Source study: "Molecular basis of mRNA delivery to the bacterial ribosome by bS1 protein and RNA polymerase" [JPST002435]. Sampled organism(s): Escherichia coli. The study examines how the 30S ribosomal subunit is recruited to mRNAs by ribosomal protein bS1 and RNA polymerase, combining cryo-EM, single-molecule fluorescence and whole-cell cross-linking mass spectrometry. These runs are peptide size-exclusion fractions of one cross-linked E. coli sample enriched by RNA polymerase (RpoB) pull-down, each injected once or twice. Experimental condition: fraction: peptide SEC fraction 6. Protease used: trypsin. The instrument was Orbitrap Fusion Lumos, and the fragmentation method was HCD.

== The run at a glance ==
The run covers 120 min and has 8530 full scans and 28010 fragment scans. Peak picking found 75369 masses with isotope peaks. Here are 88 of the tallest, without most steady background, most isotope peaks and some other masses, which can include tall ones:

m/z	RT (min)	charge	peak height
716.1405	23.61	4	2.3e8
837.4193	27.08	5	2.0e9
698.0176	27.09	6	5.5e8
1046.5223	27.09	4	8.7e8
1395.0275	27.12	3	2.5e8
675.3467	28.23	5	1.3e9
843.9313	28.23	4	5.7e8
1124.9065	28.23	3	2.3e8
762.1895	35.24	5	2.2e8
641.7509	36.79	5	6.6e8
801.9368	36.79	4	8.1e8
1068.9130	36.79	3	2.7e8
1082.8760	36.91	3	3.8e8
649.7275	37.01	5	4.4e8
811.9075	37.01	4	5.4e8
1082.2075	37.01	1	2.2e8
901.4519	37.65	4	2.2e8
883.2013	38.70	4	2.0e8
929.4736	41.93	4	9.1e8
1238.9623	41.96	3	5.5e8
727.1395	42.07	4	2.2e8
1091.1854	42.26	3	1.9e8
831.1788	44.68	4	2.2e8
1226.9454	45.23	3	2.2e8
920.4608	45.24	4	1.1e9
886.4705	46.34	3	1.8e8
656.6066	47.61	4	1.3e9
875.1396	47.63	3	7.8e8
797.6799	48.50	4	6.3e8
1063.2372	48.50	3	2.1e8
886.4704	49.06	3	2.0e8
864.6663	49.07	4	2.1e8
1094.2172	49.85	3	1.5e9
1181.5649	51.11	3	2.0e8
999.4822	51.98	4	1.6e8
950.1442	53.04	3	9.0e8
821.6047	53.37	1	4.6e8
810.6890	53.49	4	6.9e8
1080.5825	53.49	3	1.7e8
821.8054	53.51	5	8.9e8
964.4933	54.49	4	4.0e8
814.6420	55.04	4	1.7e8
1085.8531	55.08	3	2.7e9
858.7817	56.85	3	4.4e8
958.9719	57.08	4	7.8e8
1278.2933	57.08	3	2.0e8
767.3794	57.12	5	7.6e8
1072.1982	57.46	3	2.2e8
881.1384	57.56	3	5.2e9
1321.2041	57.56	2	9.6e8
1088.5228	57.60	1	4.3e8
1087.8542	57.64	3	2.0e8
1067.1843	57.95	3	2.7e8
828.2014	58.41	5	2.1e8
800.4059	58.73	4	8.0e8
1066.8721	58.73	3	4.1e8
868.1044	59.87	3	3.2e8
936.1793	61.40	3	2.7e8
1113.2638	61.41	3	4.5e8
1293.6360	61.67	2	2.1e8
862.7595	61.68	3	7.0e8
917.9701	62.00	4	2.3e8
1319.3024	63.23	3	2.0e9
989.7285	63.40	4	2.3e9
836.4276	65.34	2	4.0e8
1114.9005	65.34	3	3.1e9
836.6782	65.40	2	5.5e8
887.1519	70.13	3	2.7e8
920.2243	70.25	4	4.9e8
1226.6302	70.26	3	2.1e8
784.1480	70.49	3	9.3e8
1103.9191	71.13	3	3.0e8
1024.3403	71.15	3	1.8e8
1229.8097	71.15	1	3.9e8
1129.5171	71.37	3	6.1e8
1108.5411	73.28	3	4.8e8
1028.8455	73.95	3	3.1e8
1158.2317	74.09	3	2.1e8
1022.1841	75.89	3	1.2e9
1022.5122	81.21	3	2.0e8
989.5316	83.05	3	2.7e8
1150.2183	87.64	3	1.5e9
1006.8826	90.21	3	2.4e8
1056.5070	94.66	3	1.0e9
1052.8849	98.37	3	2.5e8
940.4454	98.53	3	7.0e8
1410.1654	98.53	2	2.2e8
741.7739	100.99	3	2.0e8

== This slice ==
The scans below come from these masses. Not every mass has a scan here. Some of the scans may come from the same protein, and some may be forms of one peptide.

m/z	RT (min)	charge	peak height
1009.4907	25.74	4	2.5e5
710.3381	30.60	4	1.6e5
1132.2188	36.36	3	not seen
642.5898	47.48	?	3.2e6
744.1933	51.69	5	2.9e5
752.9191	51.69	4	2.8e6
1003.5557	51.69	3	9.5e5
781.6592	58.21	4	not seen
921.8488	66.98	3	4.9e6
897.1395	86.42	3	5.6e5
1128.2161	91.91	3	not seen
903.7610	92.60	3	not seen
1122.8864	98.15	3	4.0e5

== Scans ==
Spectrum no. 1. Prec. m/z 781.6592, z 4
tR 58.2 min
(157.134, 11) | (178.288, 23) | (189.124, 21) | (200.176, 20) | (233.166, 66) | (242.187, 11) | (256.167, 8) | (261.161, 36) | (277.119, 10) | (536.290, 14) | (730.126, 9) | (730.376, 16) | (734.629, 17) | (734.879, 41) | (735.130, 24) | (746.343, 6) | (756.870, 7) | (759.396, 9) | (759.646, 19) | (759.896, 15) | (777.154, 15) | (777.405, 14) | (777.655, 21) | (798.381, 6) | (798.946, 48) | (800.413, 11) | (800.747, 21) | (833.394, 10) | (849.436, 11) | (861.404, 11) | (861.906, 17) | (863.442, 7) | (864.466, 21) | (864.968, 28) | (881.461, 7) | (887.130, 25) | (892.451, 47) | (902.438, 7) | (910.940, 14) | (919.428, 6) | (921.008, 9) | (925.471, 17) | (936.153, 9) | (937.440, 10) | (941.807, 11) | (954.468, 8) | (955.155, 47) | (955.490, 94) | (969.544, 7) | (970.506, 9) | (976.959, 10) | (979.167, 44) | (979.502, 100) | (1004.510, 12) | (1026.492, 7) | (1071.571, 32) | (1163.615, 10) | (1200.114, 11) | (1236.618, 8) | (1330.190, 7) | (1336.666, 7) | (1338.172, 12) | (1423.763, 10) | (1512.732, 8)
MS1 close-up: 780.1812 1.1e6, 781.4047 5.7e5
Peaks accounted for: 189.124 is y(2), 233.166 is a(2), 261.161 is b(2), 777.154 is precursor-H2O⁴⁺, 777.405 is precursor-NH3⁴⁺, 777.655 is precursor-NH3⁴⁺+i, 887.130 is b(24)³⁺, 936.153 is b(25)³⁺, 955.155 is y(26)³⁺, 955.490 is y(26)³⁺+i, 979.167 is b(26)³⁺, 979.502 is b(26)³⁺+i, 1163.615 is b(21)²⁺, 1330.190 is b(24)²⁺, 1423.763 is b(13)
Assignment: LFSTGNHPIETLLPLYHLHAAGFEFEVA (speculative)
Protein: Protein/nucleic acid deglycase HchA (hchA, Q8XB78), if the peptide is right

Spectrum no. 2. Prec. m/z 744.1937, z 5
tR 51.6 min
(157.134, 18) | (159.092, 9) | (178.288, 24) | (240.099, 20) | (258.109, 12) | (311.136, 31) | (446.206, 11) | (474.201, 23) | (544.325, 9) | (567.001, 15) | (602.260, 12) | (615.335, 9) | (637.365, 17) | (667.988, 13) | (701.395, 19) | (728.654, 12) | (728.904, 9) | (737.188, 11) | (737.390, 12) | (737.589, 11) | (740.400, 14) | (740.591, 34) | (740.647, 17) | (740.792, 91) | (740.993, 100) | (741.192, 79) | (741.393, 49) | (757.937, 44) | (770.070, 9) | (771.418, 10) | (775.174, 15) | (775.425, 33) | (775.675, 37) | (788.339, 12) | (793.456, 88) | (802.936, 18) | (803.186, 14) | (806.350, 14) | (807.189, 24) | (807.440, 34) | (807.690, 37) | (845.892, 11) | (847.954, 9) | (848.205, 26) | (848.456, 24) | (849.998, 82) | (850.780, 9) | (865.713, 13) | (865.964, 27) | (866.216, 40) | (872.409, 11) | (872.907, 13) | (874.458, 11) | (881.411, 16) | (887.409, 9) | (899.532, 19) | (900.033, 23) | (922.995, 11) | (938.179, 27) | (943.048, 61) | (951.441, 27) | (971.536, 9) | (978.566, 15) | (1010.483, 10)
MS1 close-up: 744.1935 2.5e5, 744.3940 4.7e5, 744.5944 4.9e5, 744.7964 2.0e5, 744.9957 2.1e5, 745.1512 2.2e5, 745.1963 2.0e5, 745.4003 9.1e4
Peaks accounted for: 159.092 is immonium W, 240.099 is b(2)-H2O, 258.109 is b(2), 311.136 is b(3)-H2O, 474.201 is b(4)-H2O, 544.325 is y(9)²⁺, 567.001 is y(14)³⁺, 602.260 is b(5)-H2O, 637.365 is y(10)²⁺, 701.395 is y(11)²⁺, 740.591 is precursor-H2O⁵⁺, 740.792 is precursor-NH3⁵⁺, 740.993 is precursor-NH3⁵⁺+i, 741.192 is precursor-NH3⁵⁺+2i, 741.393 is precursor-NH3⁵⁺+3i, 757.937 is y(12)²⁺, 788.339 is b(6)-H2O, 793.456 is y(13)²⁺, 806.350 is b(6), 845.892 is b(14)²⁺, 849.998 is y(14)²⁺, 872.409 is b(15)-H2O²⁺, 872.907 is b(15)-H2O²⁺+i, 881.411 is b(15)²⁺, 887.409 is b(7)-H2O, 899.532 is y(15)²⁺, 900.033 is y(15)²⁺+i, 938.179 is y(25)³⁺, 943.048 is y(16)²⁺, 951.441 is b(17)-H2O²⁺, 978.566 is y(17)²⁺
Assignment: EQAYQWVEEGKIDNAASVIALQWLQLHHQALK (good)
Protein: ADP-ribose pyrophosphatase (nudF, P83843)

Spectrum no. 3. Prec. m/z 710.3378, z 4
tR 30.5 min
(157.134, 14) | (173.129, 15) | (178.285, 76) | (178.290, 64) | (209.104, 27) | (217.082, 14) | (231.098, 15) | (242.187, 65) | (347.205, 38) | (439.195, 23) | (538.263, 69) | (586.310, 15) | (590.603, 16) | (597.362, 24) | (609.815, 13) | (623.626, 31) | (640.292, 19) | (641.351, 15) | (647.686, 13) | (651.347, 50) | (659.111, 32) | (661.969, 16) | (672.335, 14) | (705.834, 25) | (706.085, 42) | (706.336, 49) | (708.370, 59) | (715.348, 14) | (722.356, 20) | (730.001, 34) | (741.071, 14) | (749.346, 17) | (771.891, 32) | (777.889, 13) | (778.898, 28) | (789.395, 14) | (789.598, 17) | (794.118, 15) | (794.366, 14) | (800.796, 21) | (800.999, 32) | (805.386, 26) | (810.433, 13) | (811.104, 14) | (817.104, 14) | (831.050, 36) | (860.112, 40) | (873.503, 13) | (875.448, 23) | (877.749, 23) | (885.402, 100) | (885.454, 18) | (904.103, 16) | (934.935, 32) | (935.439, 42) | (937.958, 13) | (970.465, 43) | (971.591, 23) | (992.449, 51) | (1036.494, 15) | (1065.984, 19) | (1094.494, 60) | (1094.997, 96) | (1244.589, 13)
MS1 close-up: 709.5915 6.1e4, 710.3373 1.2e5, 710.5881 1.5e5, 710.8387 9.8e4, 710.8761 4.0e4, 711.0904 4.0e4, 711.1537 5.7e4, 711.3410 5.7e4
Peaks accounted for: 209.104 is b(2), 231.098 is internal TE, 439.195 is b(4), 538.263 is b(5), 590.603 is y(15)³⁺, 623.626 is y(16)³⁺, 651.347 is b(6), 661.969 is y(17)³⁺, 705.834 is precursor-H2O⁴⁺, 706.085 is precursor-NH3⁴⁺, 706.336 is precursor-NH3⁴⁺+i, 708.370 is b(7), 730.001 is y(19)³⁺, 805.386 is y(14)²⁺, 885.402 is y(15)²⁺, 934.935 is y(16)²⁺, 935.439 is y(16)²⁺+i, 970.465 is b(9), 992.449 is y(17)²⁺, 1036.494 is y(9), 1065.984 is y(18)²⁺, 1094.494 is y(19)²⁺, 1094.997 is y(19)²⁺+i, 1244.589 is y(11)
Assignment: HATEVLGFDVC[+57.0215]LDHHADDFAEQLAK (good)
Protein: NADPH-dependent curcumin reductase (curA, P76113)

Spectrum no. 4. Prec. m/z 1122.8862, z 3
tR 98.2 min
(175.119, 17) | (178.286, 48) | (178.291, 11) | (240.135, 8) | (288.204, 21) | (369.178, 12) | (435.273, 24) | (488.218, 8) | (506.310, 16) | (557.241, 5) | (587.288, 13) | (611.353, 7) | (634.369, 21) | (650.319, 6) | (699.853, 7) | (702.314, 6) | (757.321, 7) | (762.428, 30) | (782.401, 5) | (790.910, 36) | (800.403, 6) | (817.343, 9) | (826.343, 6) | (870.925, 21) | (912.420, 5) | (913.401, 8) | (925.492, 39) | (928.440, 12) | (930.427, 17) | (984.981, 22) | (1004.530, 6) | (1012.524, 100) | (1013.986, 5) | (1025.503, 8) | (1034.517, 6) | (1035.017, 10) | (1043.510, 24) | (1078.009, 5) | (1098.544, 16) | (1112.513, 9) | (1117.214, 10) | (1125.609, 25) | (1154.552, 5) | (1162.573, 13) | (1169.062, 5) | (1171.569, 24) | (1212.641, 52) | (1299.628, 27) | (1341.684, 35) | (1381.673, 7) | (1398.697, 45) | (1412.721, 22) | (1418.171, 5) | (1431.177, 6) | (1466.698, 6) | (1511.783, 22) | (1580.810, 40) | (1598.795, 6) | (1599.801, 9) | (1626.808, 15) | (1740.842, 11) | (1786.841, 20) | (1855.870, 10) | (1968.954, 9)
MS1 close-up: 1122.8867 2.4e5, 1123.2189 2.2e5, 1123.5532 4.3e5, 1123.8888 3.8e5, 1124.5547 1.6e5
Peaks accounted for: 175.119 is y(1), 240.135 is internal PAA, 288.204 is y(2), 369.178 is internal PAAE, 435.273 is y(3), 488.218 is b(4), 506.310 is y(4), 587.288 is b(5), 634.369 is y(5), 702.314 is b(6), 762.428 is y(6), 782.401 is y(14)-NH3²⁺, 790.910 is y(14)²⁺, 817.343 is b(7), 870.925 is y(15)²⁺, 912.420 is b(8)-H2O, 913.401 is b(8)-NH3, 925.492 is y(7), 928.440 is y(16)²⁺, 930.427 is b(8), 984.981 is y(17)²⁺, 1012.524 is y(8), 1025.503 is b(9)-H2O, 1034.517 is y(18)²⁺, 1035.017 is y(18)²⁺+i, 1043.510 is b(9), 1098.544 is y(19)²⁺, 1117.214 is precursor-NH3³⁺, 1125.609 is y(9), 1154.552 is b(10)-NH3, 1162.573 is y(20)²⁺, 1171.569 is b(10), 1212.641 is y(10), 1299.628 is b(11), 1341.684 is y(11), 1381.673 is b(12)-NH3, 1398.697 is b(12), 1412.721 is y(12), 1511.783 is b(13), 1580.810 is y(14), 1626.808 is b(14), 1740.842 is y(15), 1786.841 is b(15), 1855.870 is y(16), 1968.954 is y(17)
Assignment: LMNEVDDLLQQVLDC[+57.0215]PAAESLSYQQAFLR (firm)
Protein: Elongation factor P--(R)-beta-lysine ligase (epmA, P0A8N9)

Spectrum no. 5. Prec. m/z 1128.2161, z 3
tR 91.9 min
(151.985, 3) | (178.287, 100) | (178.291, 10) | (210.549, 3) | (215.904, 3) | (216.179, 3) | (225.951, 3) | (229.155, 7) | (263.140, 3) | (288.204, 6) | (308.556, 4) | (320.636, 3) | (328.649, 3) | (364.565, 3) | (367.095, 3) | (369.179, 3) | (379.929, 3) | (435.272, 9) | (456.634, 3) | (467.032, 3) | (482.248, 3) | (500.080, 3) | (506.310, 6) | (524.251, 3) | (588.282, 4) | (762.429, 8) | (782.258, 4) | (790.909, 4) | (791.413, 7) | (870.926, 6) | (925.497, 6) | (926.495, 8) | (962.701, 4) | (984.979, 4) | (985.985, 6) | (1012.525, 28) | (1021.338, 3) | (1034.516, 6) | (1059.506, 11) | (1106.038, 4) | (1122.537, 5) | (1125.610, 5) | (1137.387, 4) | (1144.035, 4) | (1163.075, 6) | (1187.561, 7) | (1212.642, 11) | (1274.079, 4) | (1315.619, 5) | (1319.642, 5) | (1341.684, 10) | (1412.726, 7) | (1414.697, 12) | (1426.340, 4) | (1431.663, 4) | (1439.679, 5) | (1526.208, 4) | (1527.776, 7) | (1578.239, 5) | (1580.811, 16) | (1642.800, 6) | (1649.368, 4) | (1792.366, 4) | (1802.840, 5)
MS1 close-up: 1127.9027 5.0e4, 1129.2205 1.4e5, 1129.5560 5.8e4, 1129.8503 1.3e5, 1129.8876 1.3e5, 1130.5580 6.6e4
Against scan 4, this peptide measures about 15.99 Da heavier. Shared peaks include that scan's y(10), y(11), y(12), y(14), y(14)²⁺, y(15)²⁺, y(17)²⁺ and y(18)²⁺. Moved by the same mass: that scan's b(9) to 1059.506, b(10) to 1187.561, b(11) to 1315.619, b(12) to 1414.697, b(13) to 1527.776.
Peaks accounted for: 288.204 is y(2), 369.179 is internal PAAE, 435.272 is y(3), 506.310 is y(4), 762.429 is y(6), 790.909 is y(14)²⁺, 791.413 is y(14)²⁺+i, 870.926 is y(15)²⁺, 925.497 is y(7), 984.979 is y(17)²⁺, 1012.525 is y(8), 1034.516 is y(18)²⁺, 1059.506 is b(9), 1122.537 is precursor-NH3³⁺, 1125.610 is y(9), 1187.561 is b(10), 1212.642 is y(10), 1315.619 is b(11), 1341.684 is y(11), 1412.726 is y(12), 1414.697 is b(12), 1527.776 is b(13), 1580.811 is y(14), 1642.800 is b(14), 1802.840 is b(15)
Assignment: LM[+15.9949]NEVDDLLQQVLDC[+57.0215]PAAESLSYQQAFLR (firm)
Protein: Elongation factor P--(R)-beta-lysine ligase (epmA, P0A8N9)

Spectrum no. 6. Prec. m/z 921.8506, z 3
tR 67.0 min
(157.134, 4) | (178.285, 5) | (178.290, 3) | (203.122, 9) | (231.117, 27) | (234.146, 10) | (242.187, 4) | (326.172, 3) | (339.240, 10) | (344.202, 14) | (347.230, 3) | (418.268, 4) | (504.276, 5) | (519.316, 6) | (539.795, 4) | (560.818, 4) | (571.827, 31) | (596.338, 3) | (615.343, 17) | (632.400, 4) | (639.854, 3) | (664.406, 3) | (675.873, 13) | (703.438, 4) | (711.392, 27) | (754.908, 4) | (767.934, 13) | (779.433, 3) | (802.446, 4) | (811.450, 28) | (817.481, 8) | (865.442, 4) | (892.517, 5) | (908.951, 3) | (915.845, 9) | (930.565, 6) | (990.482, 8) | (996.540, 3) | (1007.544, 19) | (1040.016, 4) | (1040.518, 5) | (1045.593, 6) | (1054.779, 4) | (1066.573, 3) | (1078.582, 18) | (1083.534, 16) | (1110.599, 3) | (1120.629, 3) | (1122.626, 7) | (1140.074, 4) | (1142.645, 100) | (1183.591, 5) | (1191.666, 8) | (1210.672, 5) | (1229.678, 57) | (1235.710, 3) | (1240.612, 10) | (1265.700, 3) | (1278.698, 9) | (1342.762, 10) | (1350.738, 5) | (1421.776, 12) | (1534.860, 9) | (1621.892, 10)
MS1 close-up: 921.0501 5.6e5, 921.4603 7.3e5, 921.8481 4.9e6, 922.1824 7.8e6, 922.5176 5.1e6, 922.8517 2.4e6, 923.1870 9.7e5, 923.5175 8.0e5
Peaks accounted for: 203.122 is a(2), 231.117 is b(2), 234.146 is y(2), 242.187 is internal LK, 326.172 is internal PEV, 339.240 is internal PLK, 344.202 is b(3), 347.230 is y(3), 418.268 is y(4), 519.316 is y(5), 571.827 is y(11)²⁺, 615.343 is y(12)²⁺, 632.400 is y(6), 664.406 is internal PLKPEV, 675.873 is b(12)²⁺, 703.438 is y(7), 711.392 is b(13)²⁺, 767.934 is b(14)²⁺, 802.446 is b(15)-H2O²⁺, 811.450 is b(15)²⁺, 817.481 is y(8), 915.845 is precursor-H2O³⁺, 930.565 is y(9), 1045.593 is y(10), 1066.573 is b(20)²⁺, 1122.626 is b(10), 1142.645 is y(11), 1210.672 is y(23)²⁺, 1229.678 is y(12), 1235.710 is b(11), 1265.700 is b(24)²⁺, 1342.762 is y(13), 1350.738 is b(12), 1421.776 is b(13), 1534.860 is b(14), 1621.892 is b(15)
Assignment: VMIPLKPEVDIDALSPDLNALTAISK (firm)
Protein: Uncharacterized isomerase YddE (yddE, P58292)

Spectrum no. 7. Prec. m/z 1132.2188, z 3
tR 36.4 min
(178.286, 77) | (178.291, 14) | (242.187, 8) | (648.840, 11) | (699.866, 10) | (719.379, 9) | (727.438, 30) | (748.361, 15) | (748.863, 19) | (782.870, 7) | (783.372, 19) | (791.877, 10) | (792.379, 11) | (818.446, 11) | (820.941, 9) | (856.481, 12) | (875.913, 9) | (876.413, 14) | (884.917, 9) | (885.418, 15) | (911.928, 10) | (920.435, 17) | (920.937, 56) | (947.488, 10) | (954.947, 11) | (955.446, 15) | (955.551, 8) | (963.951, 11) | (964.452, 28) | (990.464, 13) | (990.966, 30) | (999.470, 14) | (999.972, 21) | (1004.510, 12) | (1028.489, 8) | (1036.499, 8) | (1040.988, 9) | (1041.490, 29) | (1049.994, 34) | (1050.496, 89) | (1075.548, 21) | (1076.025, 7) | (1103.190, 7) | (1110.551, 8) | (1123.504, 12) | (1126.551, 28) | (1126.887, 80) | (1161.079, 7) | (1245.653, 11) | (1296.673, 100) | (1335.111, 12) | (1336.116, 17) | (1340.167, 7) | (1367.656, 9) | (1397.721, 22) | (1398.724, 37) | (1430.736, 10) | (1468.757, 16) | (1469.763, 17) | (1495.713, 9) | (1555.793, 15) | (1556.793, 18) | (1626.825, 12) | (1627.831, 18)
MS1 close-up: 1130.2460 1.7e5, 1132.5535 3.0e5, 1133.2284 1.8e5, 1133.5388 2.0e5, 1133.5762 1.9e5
Peaks accounted for: 242.187 is y(2)-H2O, 648.840 is y(12)²⁺, 727.438 is y(7), 748.361 is b(14)²⁺, 748.863 is b(14)²⁺+i, 782.870 is b(15)-H2O²⁺, 791.877 is b(15)²⁺, 792.379 is b(15)²⁺+i, 856.481 is y(8), 875.913 is b(16)-H2O²⁺, 876.413 is b(16)-H2O²⁺+i, 884.917 is b(16)²⁺, 885.418 is b(16)²⁺+i, 911.928 is b(17)-NH3²⁺, 920.435 is b(17)²⁺, 947.488 is b(9), 954.947 is b(18)-H2O²⁺, 955.446 is b(18)-NH3²⁺, 955.551 is y(9), 963.951 is b(18)²⁺, 990.464 is b(19)-H2O²⁺, 990.966 is b(19)-H2O²⁺+i, 999.470 is b(19)²⁺, 999.972 is b(19)²⁺+i, 1040.988 is b(20)-H2O²⁺, 1041.490 is b(20)-NH3²⁺, 1049.994 is b(20)²⁺, 1110.551 is b(10), 1126.551 is precursor-NH3³⁺, 1126.887 is precursor-NH3³⁺+i, 1296.673 is y(12), 1367.656 is b(13), 1397.721 is y(13), 1398.724 is y(13)+i, 1468.757 is y(14), 1469.763 is y(14)+i, 1495.713 is b(14), 1555.793 is y(15), 1556.793 is y(15)+i, 1626.825 is y(16), 1627.831 is y(16)+i
Assignment: LNAFHAHGVYGEAQSWASATPEDVEPLADALK (good)
Protein: Putative glycyl-radical enzyme activating enzyme YjjW (yjjW, P39409)

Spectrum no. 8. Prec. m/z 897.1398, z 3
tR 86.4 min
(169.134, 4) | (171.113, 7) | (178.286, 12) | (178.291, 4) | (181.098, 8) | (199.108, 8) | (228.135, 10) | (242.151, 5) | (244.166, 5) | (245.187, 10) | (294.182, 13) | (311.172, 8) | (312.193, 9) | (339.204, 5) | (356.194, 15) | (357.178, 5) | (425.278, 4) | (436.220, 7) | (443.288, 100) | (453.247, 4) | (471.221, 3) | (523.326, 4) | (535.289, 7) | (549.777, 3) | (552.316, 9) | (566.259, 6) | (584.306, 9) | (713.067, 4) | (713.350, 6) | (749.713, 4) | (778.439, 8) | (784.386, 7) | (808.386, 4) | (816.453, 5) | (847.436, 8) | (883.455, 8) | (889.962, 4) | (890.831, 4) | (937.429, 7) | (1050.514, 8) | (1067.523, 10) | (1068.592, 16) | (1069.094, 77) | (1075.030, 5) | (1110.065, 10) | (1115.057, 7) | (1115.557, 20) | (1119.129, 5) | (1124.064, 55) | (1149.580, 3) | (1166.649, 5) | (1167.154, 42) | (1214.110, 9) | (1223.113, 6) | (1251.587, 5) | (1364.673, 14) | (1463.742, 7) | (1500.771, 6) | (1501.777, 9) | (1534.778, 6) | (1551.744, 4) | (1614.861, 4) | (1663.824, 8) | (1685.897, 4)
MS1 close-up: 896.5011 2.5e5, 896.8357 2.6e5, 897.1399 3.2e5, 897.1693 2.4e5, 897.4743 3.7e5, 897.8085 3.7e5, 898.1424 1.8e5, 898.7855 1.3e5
Peaks accounted for: 171.113 is internal AV, 181.098 is internal PT-H2O, 199.108 is internal PT, 228.135 is b(2), 245.187 is y(2), 294.182 is internal IPT-H2O, 312.193 is internal IPT, 357.178 is b(3), 425.278 is y(4)-H2O, 443.288 is y(4), 471.221 is b(4), 552.316 is y(10)-H2O²⁺, 584.306 is b(5), 713.350 is b(6), 784.386 is b(7), 883.455 is b(8), 1067.523 is b(19)²⁺, 1115.057 is b(20)-H2O²⁺, 1115.557 is b(20)-NH3²⁺, 1124.064 is b(20)²⁺, 1214.110 is b(22)-H2O²⁺, 1223.113 is b(22)²⁺
Assignment: VQENIEAVNTVLEEIDAHEIPTLL (good)
Protein: GTPase HflX (hflX, P25519)

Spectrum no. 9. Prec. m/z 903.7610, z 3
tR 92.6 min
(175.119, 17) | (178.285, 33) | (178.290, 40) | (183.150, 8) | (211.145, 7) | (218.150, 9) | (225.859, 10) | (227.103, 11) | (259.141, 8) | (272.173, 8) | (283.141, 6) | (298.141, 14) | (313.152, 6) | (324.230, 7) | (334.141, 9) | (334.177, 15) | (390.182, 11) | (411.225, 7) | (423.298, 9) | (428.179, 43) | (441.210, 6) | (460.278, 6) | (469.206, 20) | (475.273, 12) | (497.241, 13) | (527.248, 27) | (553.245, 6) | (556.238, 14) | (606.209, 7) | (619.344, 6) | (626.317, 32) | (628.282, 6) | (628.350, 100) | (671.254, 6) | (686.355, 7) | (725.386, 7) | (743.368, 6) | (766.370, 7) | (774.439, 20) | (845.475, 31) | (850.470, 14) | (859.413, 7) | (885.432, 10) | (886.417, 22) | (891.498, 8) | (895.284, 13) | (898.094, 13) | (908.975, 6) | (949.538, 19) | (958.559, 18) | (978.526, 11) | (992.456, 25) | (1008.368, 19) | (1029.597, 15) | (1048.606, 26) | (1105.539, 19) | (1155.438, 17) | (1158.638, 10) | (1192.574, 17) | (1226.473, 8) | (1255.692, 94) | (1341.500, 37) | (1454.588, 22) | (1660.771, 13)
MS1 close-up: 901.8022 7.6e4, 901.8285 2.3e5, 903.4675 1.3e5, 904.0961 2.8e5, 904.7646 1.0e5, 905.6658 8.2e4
Peaks accounted for: 183.150 is internal IP-CO, 211.145 is internal IP, 218.150 is y(2), 227.103 is internal PE, 298.141 is internal PEA, 334.141 is internal FAD, 411.225 is internal IPEA, 460.278 is y(4), 606.209 is b(5), 619.344 is y(12)-H2O²⁺, 628.350 is y(12)²⁺, 774.439 is y(7), 845.475 is y(8), 895.284 is b(7), 898.094 is precursor-NH3³⁺, 958.559 is y(9), 1008.368 is b(8), 1029.597 is y(10), 1155.438 is b(9), 1158.638 is y(11), 1226.473 is b(10), 1255.692 is y(12), 1341.500 is b(11), 1454.588 is b(12)
Assignment: SEEEMC[+57.0215]ELFADIPEALANTVEIAK (firm)
Protein: DNA polymerase III subunit alpha (dnaE, Q8X8X5)

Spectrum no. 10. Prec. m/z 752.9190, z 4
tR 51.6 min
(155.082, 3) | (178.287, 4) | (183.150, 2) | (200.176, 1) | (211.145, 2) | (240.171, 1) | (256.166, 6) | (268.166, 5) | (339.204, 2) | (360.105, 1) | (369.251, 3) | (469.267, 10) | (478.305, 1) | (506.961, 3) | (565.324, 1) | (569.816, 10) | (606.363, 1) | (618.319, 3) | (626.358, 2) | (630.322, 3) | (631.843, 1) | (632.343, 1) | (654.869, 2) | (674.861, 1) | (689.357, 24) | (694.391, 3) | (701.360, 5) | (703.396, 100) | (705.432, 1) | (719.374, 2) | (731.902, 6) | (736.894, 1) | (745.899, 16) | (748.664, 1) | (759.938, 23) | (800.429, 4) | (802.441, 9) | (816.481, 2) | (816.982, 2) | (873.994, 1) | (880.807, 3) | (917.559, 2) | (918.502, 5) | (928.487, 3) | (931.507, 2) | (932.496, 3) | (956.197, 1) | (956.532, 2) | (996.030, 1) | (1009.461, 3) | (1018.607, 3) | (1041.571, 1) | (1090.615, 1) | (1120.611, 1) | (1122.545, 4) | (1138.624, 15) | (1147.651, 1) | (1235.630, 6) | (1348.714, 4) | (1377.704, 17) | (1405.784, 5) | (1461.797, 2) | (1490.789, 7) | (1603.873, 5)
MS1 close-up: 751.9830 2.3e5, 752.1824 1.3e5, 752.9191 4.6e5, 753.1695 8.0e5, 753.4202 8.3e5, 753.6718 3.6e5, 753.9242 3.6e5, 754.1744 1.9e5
Peaks accounted for: 155.082 is internal PG, 183.150 is internal LP-CO, 211.145 is internal LP, 256.166 is b(3), 268.166 is internal LPG, 339.204 is internal PIQ, 360.105 is internal EDD, 369.251 is b(4), 469.267 is y(14)³⁺, 478.305 is internal PGLPI, 506.961 is y(15)³⁺, 565.324 is b(11)-H2O²⁺, 569.816 is y(11)²⁺, 606.363 is internal PGLPIQ, 626.358 is y(12)²⁺, 630.322 is y(6), 631.843 is b(12)²⁺, 632.343 is b(12)²⁺+i, 654.869 is y(13)²⁺, 689.357 is b(13)²⁺, 694.391 is y(14)-H2O²⁺, 701.360 is y(7), 703.396 is y(14)²⁺, 736.894 is b(14)-H2O²⁺, 745.899 is b(14)²⁺, 748.664 is precursor-NH3⁴⁺, 759.938 is y(15)²⁺, 800.429 is y(8), 802.441 is b(15)²⁺, 816.481 is y(16)²⁺, 816.982 is y(16)²⁺+i, 873.994 is y(17)²⁺, 880.807 is y(25)³⁺, 917.559 is b(9), 918.502 is y(26)³⁺, 928.487 is y(9), 931.507 is y(18)²⁺, 956.197 is y(27)³⁺, 956.532 is y(27)³⁺+i, 996.030 is y(19)²⁺, 1018.607 is b(10), 1041.571 is y(10), 1120.611 is y(11)-H2O, 1138.624 is y(11), 1147.651 is b(11), 1377.704 is b(13), 1405.784 is y(14), 1490.789 is b(14), 1603.873 is b(15)
Assignment: AAIINALHLTEDDILPGLPIQVATTGHSK (firm)
Protein: Uncharacterized isomerase YddE (yddE, P58292)

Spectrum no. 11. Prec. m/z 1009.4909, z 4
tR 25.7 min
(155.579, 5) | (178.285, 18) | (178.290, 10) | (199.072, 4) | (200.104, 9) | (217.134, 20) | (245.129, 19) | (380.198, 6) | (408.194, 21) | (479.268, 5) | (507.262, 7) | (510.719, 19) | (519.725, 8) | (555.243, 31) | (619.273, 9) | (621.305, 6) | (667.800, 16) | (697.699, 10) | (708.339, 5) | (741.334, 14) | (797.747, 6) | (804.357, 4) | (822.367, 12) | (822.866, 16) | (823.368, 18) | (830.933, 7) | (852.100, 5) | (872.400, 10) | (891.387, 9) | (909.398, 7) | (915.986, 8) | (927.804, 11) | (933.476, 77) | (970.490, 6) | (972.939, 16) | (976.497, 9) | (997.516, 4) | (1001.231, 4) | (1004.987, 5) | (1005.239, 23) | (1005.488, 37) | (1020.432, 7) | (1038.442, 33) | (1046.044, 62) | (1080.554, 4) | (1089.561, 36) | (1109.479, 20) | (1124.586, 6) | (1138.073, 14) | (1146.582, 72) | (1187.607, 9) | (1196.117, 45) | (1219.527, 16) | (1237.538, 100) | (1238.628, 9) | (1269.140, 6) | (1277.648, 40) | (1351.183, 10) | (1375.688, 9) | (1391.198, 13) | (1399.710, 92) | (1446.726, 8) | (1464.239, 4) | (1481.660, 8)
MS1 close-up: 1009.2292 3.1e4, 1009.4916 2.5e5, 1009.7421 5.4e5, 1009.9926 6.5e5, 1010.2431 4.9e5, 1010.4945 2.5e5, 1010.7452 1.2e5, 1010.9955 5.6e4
Peaks accounted for: 200.104 is internal AQ, 217.134 is internal PF-CO, 245.129 is internal PF, 408.194 is internal PFY, 507.262 is internal PFYV, 621.305 is internal PFYVN, 697.699 is y(19)³⁺, 708.339 is internal PFYVNS, 797.747 is y(22)³⁺, 804.357 is b(9)-H2O, 822.367 is b(9), 830.933 is y(15)²⁺, 852.100 is y(23)³⁺, 891.387 is b(10)-H2O, 909.398 is b(10), 915.986 is y(17)²⁺, 933.476 is y(25)³⁺, 997.516 is y(18)²⁺, 1004.987 is precursor-H2O⁴⁺, 1005.239 is precursor-NH3⁴⁺, 1005.488 is precursor-NH3⁴⁺+i, 1020.432 is b(11)-H2O, 1038.442 is b(11), 1046.044 is y(19)²⁺, 1080.554 is y(20)-H2O²⁺, 1089.561 is y(20)²⁺, 1109.479 is b(12), 1124.586 is y(10), 1138.073 is y(21)-NH3²⁺, 1146.582 is y(21)²⁺, 1187.607 is y(22)-NH3²⁺, 1196.117 is y(22)²⁺, 1219.527 is b(13)-H2O, 1237.538 is b(13), 1238.628 is y(11), 1269.140 is y(23)-NH3²⁺, 1277.648 is y(23)²⁺, 1351.183 is y(24)²⁺, 1375.688 is y(12), 1391.198 is y(25)-NH3²⁺, 1399.710 is y(25)²⁺, 1446.726 is y(13), 1481.660 is b(15)
Assignment: PYTAGSSSASEAQPFYVNSPYGITLAHNGNLTNAHELR (fair)

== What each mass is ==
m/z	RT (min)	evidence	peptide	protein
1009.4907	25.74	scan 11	PYTAGSSSASEAQPFYVNSPYGITLAHNGNLTNAHELR (uncertain)	-
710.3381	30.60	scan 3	HATEVLGFDVC[+57.0215]LDHHADDFAEQLAK	curA
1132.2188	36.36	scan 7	LNAFHAHGVYGEAQSWASATPEDVEPLADALK	yjjW
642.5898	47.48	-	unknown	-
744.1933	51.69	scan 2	EQAYQWVEEGKIDNAASVIALQWLQLHHQALK	nudF
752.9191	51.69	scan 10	AAIINALHLTEDDILPGLPIQVATTGHSK	yddE
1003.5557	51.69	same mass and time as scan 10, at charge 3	AAIINALHLTEDDILPGLPIQVATTGHSK	yddE
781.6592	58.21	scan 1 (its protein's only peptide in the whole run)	LFSTGNHPIETLLPLYHLHAAGFEFEVA (only a guess)	hchA, if the peptide is right (rests on one peptide)
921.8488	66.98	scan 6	VMIPLKPEVDIDALSPDLNALTAISK	yddE
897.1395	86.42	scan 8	VQENIEAVNTVLEEIDAHEIPTLL	hflX
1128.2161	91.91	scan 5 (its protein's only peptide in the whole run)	LM[+15.9949]NEVDDLLQQVLDC[+57.0215]PAAESLSYQQAFLR	epmA (rests on one peptide)
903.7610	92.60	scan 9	SEEEMC[+57.0215]ELFADIPEALANTVEIAK	dnaE
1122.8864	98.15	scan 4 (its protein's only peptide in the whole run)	LMNEVDDLLQQVLDC[+57.0215]PAAESLSYQQAFLR	epmA (rests on one peptide)

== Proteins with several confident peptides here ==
- Scans 6 and 10: 2 peptides of Uncharacterized isomerase YddE (yddE, P58292). These scans cover residues 135-189 of its 297 residues.